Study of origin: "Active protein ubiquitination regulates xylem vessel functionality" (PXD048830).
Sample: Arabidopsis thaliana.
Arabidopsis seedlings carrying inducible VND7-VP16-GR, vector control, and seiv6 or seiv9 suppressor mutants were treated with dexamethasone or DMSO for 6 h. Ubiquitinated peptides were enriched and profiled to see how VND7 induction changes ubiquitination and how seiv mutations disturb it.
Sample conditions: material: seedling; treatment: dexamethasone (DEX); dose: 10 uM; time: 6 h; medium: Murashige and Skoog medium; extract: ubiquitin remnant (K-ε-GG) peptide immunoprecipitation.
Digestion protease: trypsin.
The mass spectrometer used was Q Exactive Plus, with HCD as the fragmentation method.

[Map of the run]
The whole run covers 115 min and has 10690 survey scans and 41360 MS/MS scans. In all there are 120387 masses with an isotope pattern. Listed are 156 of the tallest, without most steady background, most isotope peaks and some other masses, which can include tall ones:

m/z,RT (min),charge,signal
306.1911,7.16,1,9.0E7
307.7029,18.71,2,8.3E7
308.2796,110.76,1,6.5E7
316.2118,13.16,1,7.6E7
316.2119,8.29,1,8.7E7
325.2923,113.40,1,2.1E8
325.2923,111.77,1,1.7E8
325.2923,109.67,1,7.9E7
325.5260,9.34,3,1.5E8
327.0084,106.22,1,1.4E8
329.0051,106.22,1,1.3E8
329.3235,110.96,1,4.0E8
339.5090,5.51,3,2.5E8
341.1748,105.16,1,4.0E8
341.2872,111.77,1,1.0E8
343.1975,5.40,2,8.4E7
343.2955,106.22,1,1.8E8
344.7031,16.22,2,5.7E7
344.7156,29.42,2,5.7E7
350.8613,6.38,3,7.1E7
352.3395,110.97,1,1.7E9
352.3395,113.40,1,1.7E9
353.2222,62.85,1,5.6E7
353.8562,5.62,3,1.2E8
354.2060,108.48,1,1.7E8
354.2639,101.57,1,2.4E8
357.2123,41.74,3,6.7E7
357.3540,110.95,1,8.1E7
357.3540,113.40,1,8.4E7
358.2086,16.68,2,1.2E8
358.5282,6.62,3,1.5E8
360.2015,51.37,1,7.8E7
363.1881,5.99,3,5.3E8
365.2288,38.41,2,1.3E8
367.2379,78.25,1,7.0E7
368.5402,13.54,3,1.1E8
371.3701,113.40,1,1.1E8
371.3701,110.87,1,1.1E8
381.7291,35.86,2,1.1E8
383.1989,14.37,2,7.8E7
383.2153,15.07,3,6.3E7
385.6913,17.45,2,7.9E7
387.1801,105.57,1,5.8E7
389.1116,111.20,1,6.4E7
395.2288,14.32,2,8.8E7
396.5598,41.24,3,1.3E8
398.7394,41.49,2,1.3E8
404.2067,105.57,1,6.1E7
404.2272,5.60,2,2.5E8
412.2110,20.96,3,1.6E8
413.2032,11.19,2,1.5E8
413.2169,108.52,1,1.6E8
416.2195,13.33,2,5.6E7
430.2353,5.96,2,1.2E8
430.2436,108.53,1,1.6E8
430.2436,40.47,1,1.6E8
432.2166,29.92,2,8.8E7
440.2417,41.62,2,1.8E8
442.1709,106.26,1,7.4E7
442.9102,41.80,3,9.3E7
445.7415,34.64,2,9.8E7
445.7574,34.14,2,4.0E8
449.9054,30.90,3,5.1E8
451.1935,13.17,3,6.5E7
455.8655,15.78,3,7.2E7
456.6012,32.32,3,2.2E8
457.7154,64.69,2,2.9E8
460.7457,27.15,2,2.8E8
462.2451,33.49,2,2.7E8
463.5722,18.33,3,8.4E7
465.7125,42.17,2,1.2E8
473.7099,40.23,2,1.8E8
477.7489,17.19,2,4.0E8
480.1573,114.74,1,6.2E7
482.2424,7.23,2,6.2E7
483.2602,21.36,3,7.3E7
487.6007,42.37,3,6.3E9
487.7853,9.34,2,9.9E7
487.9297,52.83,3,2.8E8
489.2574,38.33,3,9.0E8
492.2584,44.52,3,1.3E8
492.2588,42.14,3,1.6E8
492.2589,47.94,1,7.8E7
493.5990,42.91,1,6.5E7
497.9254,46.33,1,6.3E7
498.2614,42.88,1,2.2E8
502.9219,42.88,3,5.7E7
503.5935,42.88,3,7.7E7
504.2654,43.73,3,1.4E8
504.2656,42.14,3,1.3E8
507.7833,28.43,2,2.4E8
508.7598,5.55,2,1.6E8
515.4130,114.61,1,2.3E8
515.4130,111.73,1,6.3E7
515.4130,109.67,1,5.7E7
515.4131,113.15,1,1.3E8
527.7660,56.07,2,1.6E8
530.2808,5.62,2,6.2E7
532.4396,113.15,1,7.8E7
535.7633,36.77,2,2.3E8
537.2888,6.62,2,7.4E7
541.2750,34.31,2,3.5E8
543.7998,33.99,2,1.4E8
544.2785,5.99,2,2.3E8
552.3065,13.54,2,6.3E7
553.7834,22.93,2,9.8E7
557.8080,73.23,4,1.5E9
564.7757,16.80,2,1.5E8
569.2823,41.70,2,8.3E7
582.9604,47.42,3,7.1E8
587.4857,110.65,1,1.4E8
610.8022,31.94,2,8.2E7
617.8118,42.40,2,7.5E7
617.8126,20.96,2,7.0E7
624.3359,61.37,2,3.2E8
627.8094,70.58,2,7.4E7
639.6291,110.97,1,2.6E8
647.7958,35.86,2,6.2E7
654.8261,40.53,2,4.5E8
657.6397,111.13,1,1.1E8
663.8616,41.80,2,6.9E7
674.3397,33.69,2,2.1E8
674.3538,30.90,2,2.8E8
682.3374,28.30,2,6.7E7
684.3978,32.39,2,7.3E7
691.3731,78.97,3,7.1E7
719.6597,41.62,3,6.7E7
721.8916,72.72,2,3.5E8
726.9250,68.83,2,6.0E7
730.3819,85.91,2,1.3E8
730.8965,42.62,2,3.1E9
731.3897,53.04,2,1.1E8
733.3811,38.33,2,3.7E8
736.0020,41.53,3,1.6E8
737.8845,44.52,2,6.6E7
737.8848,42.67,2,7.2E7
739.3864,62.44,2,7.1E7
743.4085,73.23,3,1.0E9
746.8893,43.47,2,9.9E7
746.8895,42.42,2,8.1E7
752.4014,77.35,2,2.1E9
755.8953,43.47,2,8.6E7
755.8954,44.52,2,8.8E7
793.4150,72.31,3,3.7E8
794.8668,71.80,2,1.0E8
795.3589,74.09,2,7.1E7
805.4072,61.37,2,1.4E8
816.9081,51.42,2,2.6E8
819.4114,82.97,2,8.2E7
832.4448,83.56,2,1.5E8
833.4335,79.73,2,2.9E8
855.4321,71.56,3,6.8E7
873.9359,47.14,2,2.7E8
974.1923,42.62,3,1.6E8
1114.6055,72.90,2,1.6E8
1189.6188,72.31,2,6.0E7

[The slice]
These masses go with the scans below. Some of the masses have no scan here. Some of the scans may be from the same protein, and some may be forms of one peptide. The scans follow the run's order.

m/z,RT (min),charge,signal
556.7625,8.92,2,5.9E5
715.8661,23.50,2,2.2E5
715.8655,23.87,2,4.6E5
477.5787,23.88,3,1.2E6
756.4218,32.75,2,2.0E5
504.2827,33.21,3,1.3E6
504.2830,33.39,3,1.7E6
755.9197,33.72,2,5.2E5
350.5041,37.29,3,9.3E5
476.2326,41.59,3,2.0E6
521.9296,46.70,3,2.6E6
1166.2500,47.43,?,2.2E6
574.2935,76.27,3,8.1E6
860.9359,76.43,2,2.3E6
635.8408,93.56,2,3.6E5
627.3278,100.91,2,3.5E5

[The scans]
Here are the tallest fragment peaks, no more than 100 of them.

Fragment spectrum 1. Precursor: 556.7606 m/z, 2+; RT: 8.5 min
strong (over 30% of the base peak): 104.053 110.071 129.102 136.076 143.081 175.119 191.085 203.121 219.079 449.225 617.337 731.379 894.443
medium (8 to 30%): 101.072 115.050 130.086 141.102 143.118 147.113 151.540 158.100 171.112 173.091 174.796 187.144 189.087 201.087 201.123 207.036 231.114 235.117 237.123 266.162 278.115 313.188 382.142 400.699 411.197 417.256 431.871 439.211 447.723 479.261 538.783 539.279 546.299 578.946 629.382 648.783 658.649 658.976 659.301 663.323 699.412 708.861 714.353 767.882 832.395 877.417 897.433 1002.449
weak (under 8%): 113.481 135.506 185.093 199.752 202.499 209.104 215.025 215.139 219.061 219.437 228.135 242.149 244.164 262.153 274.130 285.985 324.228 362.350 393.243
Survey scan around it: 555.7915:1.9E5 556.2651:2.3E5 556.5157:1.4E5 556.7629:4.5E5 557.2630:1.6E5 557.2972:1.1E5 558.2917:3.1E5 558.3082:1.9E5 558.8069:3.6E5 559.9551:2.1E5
Top candidate: SMYNAEK[GG]R
ID confidence: near certain, 99%
Annotated peaks: [(175.119, "y1"), (417.256, "y2"), (546.299, "y3"), (617.337, "y4"), (731.379, "y5"), (894.443, "y6"), (447.723, "y6++"), (219.079, "b2"), (382.142, "b3"), (714.353, "y5-NH3"), (877.417, "y6-NH3"), (439.211, "y6-NH3++"), (191.085, "a2"), (104.053, "imm(M)"), (136.076, "imm(Y)")]

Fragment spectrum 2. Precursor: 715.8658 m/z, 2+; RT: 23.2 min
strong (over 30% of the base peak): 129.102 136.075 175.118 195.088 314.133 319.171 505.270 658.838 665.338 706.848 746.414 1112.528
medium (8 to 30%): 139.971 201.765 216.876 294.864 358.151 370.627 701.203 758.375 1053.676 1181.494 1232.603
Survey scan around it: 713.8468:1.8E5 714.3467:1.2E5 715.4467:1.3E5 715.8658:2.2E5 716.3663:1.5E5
Top candidate: TPDEK[GG]QLSVSGR
ID confidence: near certain, 99%
Annotated peaks: [(175.118, "y1"), (319.171, "y3"), (505.270, "y5"), (746.414, "y7"), (665.338, "y11++"), (314.133, "b3")]

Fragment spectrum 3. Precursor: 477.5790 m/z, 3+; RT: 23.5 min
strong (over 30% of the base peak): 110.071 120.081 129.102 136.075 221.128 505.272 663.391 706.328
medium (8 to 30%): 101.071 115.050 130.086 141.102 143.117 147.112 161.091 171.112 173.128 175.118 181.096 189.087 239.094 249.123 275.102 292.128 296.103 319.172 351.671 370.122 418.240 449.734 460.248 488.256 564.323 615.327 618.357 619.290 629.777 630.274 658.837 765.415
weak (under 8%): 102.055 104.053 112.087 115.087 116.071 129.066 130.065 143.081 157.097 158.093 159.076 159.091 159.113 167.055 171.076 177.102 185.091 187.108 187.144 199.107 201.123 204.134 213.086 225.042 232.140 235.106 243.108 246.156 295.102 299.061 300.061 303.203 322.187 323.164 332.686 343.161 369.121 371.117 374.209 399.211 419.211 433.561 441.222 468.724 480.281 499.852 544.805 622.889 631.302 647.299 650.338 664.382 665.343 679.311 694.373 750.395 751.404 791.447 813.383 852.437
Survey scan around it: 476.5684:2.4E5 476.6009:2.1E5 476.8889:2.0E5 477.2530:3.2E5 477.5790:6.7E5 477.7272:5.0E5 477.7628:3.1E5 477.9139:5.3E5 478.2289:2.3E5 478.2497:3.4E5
Same neutral mass as scan 2, at another charge and at about the same time. Shared peaks include that scan's y1, y3, y5 and y11++.
Top candidate: TPDEK[GG]QLSVSGR
ID confidence: near certain, 99%
Annotated peaks: [(175.118, "y1"), (232.140, "y2"), (319.172, "y3"), (418.240, "y4"), (505.272, "y5"), (618.357, "y6"), (665.343, "y11++"), (199.107, "b2"), (343.161, "b5++"), (158.093, "y1-NH3"), (181.096, "b2-H2O"), (171.112, "a2"), (101.071, "imm(Q)"), (102.055, "imm(E)"), (112.087, "imm(R-NH3)")]

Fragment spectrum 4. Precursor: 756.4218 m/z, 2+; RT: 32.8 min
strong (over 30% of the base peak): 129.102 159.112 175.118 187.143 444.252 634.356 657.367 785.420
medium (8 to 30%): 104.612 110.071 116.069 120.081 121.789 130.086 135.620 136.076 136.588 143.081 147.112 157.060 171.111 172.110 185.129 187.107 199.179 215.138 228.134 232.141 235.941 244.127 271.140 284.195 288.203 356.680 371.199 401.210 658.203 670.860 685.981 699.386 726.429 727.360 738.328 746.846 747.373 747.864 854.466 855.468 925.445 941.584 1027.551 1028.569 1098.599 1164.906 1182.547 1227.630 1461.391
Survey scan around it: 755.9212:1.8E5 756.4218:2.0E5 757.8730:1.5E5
Top candidate: IGIEAK[GG]QPNSAIR with an M+1 precursor
ID confidence: near certain, 99%
Annotated peaks: [(175.118, "y1"), (288.203, "y2"), (657.367, "y6"), (785.420, "y7"), (1027.551, "y8"), (1098.599, "y9"), (1227.630, "y10"), (670.860, "y11++"), (699.386, "y12++"), (171.111, "b2"), (284.195, "b3"), (854.466, "b7"), (855.468, "b7 13C")]

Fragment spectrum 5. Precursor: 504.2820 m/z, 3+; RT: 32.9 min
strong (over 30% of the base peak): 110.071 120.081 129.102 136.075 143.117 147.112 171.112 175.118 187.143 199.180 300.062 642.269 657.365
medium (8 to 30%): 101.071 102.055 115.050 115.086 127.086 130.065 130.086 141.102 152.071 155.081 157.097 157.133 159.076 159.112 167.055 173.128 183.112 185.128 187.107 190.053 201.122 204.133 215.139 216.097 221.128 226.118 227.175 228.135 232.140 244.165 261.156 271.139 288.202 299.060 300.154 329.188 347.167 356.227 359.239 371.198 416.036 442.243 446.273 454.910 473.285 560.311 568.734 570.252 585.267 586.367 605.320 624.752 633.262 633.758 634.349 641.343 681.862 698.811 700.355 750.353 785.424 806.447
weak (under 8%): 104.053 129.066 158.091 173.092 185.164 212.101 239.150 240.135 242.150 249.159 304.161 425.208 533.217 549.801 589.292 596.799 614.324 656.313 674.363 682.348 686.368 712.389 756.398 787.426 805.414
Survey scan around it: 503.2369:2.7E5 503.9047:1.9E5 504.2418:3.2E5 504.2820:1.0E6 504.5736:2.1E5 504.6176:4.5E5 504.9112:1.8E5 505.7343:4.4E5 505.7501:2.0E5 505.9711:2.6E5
Top candidate: IGIEAK[GG]QPNSAIR
ID confidence: near certain, 99%
Annotated peaks: [(175.118, "y1"), (288.202, "y2"), (359.239, "y3"), (446.273, "y4"), (560.311, "y5"), (657.365, "y6"), (329.188, "y6++"), (785.424, "y7"), (549.801, "y9++"), (614.324, "y10++"), (171.112, "b2"), (158.091, "y1-NH3"), (605.320, "y10-H2O++"), (143.117, "a2"), (101.071, "imm(Q)"), (102.055, "imm(E)")]

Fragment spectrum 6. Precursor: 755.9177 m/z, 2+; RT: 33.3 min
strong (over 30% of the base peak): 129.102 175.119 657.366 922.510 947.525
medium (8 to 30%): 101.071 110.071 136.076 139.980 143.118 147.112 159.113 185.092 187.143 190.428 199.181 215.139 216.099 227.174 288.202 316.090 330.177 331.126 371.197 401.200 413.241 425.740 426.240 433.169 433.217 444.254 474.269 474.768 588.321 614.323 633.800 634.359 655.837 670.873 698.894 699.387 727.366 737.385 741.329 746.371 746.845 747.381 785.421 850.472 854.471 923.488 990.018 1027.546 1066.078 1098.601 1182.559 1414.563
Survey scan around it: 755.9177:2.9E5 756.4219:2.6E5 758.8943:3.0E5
Same neutral mass as scan 5, at another charge and at about the same time. The peaks in common include that scan's y1, y2, y6, y7 and y10++.
Top candidate: IGIEAK[GG]QPNSAIR
ID confidence: near certain, 99%
Annotated peaks: [(175.119, "y1"), (288.202, "y2"), (657.366, "y6"), (785.421, "y7"), (1027.546, "y8"), (1098.601, "y9"), (614.323, "y10++"), (670.873, "y11++"), (699.387, "y12++"), (413.241, "b4"), (854.471, "b7"), (143.118, "a2"), (101.071, "imm(Q)")]

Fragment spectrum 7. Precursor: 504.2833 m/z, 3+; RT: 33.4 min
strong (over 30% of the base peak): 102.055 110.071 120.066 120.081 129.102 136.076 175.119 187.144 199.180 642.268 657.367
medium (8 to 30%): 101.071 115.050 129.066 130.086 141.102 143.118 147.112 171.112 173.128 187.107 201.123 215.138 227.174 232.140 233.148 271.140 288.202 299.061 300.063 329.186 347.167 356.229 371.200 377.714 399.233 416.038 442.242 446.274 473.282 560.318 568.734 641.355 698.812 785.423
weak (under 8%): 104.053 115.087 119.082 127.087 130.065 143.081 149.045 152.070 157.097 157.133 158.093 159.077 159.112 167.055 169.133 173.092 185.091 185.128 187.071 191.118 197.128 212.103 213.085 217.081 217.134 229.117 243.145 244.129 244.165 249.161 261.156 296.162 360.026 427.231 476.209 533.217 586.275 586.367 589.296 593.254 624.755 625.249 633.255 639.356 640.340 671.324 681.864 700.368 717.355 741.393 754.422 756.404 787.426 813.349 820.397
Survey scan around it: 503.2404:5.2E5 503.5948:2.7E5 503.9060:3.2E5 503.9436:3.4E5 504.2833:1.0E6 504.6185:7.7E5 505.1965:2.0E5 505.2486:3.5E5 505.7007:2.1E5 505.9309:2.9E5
Same precursor as scan 5. The peaks in common include scan 5's b2, y1, y2, y4, y5, y6, y6++ and y7.
Top candidate: IGIEAK[GG]QPNSAIR
ID confidence: near certain, 99%
Annotated peaks: [(175.119, "y1"), (288.202, "y2"), (446.274, "y4"), (560.318, "y5"), (657.367, "y6"), (329.186, "y6++"), (785.423, "y7"), (171.112, "b2"), (158.093, "y1-NH3"), (639.356, "y6-H2O"), (640.340, "y6-NH3"), (143.118, "a2"), (442.242, "int AK[GG]Q"), (101.071, "imm(Q)"), (102.055, "imm(E)")]

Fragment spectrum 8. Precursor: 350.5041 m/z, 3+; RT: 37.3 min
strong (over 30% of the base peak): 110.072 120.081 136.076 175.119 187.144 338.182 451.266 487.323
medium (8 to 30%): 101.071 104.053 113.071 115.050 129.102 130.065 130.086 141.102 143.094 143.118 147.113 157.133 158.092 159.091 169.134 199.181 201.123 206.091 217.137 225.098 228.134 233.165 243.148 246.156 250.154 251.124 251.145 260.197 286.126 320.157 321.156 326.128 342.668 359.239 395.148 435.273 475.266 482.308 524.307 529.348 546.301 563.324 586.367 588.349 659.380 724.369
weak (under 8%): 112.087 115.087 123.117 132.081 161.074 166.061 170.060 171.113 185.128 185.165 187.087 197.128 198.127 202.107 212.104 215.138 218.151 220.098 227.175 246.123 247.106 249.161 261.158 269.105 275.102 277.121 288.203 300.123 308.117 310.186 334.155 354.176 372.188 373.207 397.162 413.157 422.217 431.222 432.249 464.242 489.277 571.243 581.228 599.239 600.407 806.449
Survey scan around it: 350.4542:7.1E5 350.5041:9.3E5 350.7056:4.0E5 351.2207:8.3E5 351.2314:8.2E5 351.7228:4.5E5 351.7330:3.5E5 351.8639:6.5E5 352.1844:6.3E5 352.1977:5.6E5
Top candidate: GMHSWLYR
ID confidence: near certain, 99%
Annotated peaks: [(175.119, "y1"), (338.182, "y2"), (451.266, "y3"), (431.222, "y6++"), (326.128, "b3"), (413.157, "b4"), (599.239, "b5"), (300.123, "b5++"), (158.092, "y1-NH3"), (321.156, "y2-NH3"), (354.176, "y5-NH3++"), (422.217, "y6-H2O++"), (308.117, "b3-H2O"), (395.148, "b4-H2O"), (581.228, "b5-H2O"), (161.074, "a2"), (571.243, "a5"), (104.053, "imm(M)"), (110.072, "imm(H)"), (112.087, "imm(R-NH3)"), (136.076, "imm(Y)"), (159.091, "imm(W)")]

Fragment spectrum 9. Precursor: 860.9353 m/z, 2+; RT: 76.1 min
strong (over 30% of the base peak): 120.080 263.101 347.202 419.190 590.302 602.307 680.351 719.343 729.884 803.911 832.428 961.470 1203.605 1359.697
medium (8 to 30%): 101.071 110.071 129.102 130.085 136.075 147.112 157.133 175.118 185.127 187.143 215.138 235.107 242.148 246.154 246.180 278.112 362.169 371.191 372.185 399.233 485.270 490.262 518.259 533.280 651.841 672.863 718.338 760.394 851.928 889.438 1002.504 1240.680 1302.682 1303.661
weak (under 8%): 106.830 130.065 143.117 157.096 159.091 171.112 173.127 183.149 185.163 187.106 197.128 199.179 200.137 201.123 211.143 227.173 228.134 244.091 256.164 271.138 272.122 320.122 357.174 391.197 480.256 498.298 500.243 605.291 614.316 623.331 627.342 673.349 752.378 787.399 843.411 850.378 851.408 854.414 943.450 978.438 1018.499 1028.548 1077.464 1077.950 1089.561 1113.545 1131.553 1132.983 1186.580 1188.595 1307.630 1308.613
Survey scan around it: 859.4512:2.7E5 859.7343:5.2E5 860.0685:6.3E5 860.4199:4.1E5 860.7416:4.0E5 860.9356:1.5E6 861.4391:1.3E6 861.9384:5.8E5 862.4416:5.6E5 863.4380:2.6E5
Top candidate: FDVGVK[GG]EIEGWTAR
ID confidence: near certain, 99%
Annotated peaks: [(175.118, "y1"), (246.154, "y2"), (347.202, "y3"), (533.280, "y4"), (590.302, "y5"), (719.343, "y6"), (832.428, "y7"), (961.470, "y8"), (1203.605, "y9"), (602.307, "y9++"), (1302.682, "y10"), (651.841, "y10++"), (1359.697, "y11"), (680.351, "y11++"), (729.884, "y12++"), (787.399, "y13++"), (263.101, "b2"), (362.169, "b3"), (419.190, "b4"), (518.259, "b5"), (760.394, "b6"), (889.438, "b7"), (1131.553, "b9"), (1188.595, "b10"), (1186.580, "y9-NH3"), (500.243, "b5-H2O"), (1113.545, "b9-H2O"), (235.107, "a2"), (391.197, "a4"), (490.262, "a5"), (851.928, "p-H2O++"), (129.102, "int VG-CO"), (157.096, "int VG"), (256.164, "int VGV"), (272.122, "int DVG"), (371.191, "int DVGV"), (372.185, "int K[GG]E"), (399.233, "int GVK[GG]"), (485.270, "int K[GG]EI"), (498.298, "int VGVK[GG]"), (120.080, "imm(F)"), (159.091, "imm(W)")]

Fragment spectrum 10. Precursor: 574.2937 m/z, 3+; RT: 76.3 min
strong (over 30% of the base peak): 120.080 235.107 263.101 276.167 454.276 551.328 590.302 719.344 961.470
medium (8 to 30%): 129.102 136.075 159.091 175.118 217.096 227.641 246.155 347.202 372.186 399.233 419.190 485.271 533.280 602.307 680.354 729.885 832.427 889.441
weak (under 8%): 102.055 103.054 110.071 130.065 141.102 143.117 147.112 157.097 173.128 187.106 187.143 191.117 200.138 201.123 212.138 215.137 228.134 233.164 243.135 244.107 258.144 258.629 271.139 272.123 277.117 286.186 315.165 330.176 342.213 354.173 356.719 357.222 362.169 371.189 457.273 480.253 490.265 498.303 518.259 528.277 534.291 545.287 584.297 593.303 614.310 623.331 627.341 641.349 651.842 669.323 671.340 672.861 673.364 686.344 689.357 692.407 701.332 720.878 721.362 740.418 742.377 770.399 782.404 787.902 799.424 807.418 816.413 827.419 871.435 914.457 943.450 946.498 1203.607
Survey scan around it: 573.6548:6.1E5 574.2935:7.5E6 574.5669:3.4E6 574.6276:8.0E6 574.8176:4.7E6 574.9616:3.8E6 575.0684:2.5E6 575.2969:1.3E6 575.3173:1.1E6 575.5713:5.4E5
The same neutral mass as scan 9, at another charge and at about the same time. The peaks in common include scan 9's y6, y7, y8, y9, y9++, y10++, y11++ and y12++.
Top candidate: FDVGVK[GG]EIEGWTAR
ID confidence: near certain, 99%
Annotated peaks: [(175.118, "y1"), (246.155, "y2"), (347.202, "y3"), (533.280, "y4"), (590.302, "y5"), (719.344, "y6"), (832.427, "y7"), (961.470, "y8"), (1203.607, "y9"), (602.307, "y9++"), (651.842, "y10++"), (680.354, "y11++"), (729.885, "y12++"), (263.101, "b2"), (362.169, "b3"), (419.190, "b4"), (518.259, "b5"), (889.441, "b7"), (330.176, "y3-NH3"), (258.629, "y4-NH3++"), (701.332, "y6-H2O"), (593.303, "y9-H2O++"), (671.340, "y11-H2O++"), (720.878, "y12-H2O++"), (372.186, "b6-NH3++"), (871.435, "b7-H2O"), (235.107, "a2"), (490.265, "a5"), (129.102, "int VG-CO"), (157.097, "int VG"), (215.137, "int EI-CO"), (243.135, "int EI"), (244.107, "int GW"), (272.123, "int DVG"), (342.213, "int VK[GG]"), (371.189, "int DVGV"), (399.233, "int GVK[GG]"), (485.271, "int K[GG]EI"), (498.303, "int VGVK[GG]"), (528.277, "int GVK[GG]E"), (614.310, "int K[GG]EIE"), (102.055, "imm(E)"), (120.080, "imm(F)"), (159.091, "imm(W)")]

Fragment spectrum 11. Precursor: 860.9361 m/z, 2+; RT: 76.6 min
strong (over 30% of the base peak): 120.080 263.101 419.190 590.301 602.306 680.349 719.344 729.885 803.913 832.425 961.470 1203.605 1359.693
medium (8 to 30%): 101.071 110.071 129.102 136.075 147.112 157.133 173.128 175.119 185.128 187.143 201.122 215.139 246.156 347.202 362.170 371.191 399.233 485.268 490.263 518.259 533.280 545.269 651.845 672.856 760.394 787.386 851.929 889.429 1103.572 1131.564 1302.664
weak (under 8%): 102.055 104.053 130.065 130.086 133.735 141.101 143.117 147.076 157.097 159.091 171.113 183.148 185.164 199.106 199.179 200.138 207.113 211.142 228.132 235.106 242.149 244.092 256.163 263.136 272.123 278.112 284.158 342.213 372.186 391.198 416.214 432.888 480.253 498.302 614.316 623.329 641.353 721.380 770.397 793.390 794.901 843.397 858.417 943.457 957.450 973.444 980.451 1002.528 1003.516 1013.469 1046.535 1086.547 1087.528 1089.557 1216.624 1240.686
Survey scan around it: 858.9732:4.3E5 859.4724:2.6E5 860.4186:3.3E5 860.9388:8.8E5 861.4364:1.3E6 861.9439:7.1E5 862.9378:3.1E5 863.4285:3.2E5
The same precursor as scan 9. Recurring here: that scan's y8, y9, y9++, y10, y10++, y11, y11++ and y12++.
Top candidate: FDVGVK[GG]EIEGWTAR
ID confidence: near certain, 99%
Annotated peaks: [(175.119, "y1"), (246.156, "y2"), (347.202, "y3"), (533.280, "y4"), (590.301, "y5"), (719.344, "y6"), (832.425, "y7"), (961.470, "y8"), (1203.605, "y9"), (602.306, "y9++"), (1302.664, "y10"), (651.845, "y10++"), (1359.693, "y11"), (680.349, "y11++"), (729.885, "y12++"), (263.101, "b2"), (362.170, "b3"), (419.190, "b4"), (518.259, "b5"), (760.394, "b6"), (889.429, "b7"), (1002.528, "b8"), (1131.564, "b9"), (943.457, "y8-H2O"), (235.106, "a2"), (391.198, "a4"), (490.263, "a5"), (1103.572, "a9"), (851.929, "p-H2O++"), (129.102, "int VG-CO"), (157.097, "int VG"), (256.163, "int VGV"), (272.123, "int DVG"), (342.213, "int VK[GG]"), (371.191, "int DVGV"), (372.186, "int K[GG]E"), (399.233, "int GVK[GG]"), (485.268, "int K[GG]EI"), (498.302, "int VGVK[GG]"), (614.316, "int K[GG]EIE"), (102.055, "imm(E)"), (120.080, "imm(F)"), (159.091, "imm(W)")]

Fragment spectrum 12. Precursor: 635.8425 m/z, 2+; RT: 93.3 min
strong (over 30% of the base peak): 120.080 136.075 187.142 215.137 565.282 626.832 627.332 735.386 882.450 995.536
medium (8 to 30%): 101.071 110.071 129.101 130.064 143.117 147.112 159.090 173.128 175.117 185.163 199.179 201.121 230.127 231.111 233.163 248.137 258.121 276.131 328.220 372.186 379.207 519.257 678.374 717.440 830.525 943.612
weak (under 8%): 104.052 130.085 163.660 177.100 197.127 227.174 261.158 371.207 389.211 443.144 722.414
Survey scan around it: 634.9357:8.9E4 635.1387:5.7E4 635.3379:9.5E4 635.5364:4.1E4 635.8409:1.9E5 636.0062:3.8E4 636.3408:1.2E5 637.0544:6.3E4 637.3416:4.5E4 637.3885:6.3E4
Top candidate: QFLFGLWGFR
ID confidence: near certain, 99%
Annotated peaks: [(175.117, "y1"), (379.207, "y3"), (565.282, "y4"), (678.374, "y5"), (735.386, "y6"), (882.450, "y7"), (995.536, "y8"), (276.131, "b2"), (389.211, "b3"), (258.121, "b2-H2O"), (371.207, "b3-H2O"), (372.186, "b3-NH3"), (519.257, "b4-NH3"), (101.071, "a1"), (248.137, "a2"), (626.832, "p-H2O++"), (233.163, "int FL-CO"), (261.158, "int FL"), (120.080, "imm(F)"), (159.090, "imm(W)"), (627.332, "p-H2O++ 13C")]

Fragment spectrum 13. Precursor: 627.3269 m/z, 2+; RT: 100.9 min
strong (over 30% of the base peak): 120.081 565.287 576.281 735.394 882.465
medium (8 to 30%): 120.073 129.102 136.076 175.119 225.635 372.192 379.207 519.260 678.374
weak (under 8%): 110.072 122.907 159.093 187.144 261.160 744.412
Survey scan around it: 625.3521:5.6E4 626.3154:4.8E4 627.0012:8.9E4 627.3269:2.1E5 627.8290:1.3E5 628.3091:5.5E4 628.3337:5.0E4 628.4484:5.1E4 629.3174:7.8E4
Compared with scan 12, this peptide measures about 17.03 Da lighter. Recurring here: that scan's y1, y3, y4, y5, y6 and y7.
Top candidate: [Gln->pyro-Glu]-QFLFGLWGFR
ID confidence: near certain, 99%
Annotated peaks: [(175.119, "y1"), (379.207, "y3"), (565.287, "y4"), (678.374, "y5"), (735.394, "y6"), (882.465, "y7"), (372.192, "b3"), (519.260, "b4"), (576.281, "b5"), (261.160, "int FL"), (120.081, "imm(F)"), (159.093, "imm(W)")]

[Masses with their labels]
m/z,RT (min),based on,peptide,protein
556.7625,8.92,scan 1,SMYNAEK[GG]R,RPS15AA (or a close relative)
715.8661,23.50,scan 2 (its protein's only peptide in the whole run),TPDEK[GG]QLSVSGR,SSRP1 (rests on one peptide)
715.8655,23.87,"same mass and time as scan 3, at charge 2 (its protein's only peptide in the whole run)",TPDEK[GG]QLSVSGR,SSRP1 (rests on one peptide)
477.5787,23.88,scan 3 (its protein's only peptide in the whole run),TPDEK[GG]QLSVSGR,SSRP1 (rests on one peptide)
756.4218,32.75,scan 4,IGIEAK[GG]QPNSAIR with an M+1 precursor,RPS23A (or a close relative)
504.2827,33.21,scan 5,IGIEAK[GG]QPNSAIR,RPS23A (or a close relative)
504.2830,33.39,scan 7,IGIEAK[GG]QPNSAIR,RPS23A (or a close relative)
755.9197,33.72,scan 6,IGIEAK[GG]QPNSAIR,RPS23A (or a close relative)
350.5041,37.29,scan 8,GMHSWLYR,MPPalpha1
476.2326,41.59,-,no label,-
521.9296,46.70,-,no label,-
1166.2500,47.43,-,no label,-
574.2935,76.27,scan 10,FDVGVK[GG]EIEGWTAR,RPS15AA (or a close relative)
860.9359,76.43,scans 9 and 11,FDVGVK[GG]EIEGWTAR,RPS15AA (or a close relative)
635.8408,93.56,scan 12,QFLFGLWGFR,TIC56
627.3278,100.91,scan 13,[Gln->pyro-Glu]-QFLFGLWGFR,TIC56

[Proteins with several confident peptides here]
- Scans 1, 9, 10 and 11: 2 peptides of Small ribosomal subunit protein uS8z/uS8w (RPS15AA, P42798). These scans cover residues 13-20 and 79-92 of its 130 residues. Each could also come from a close relative.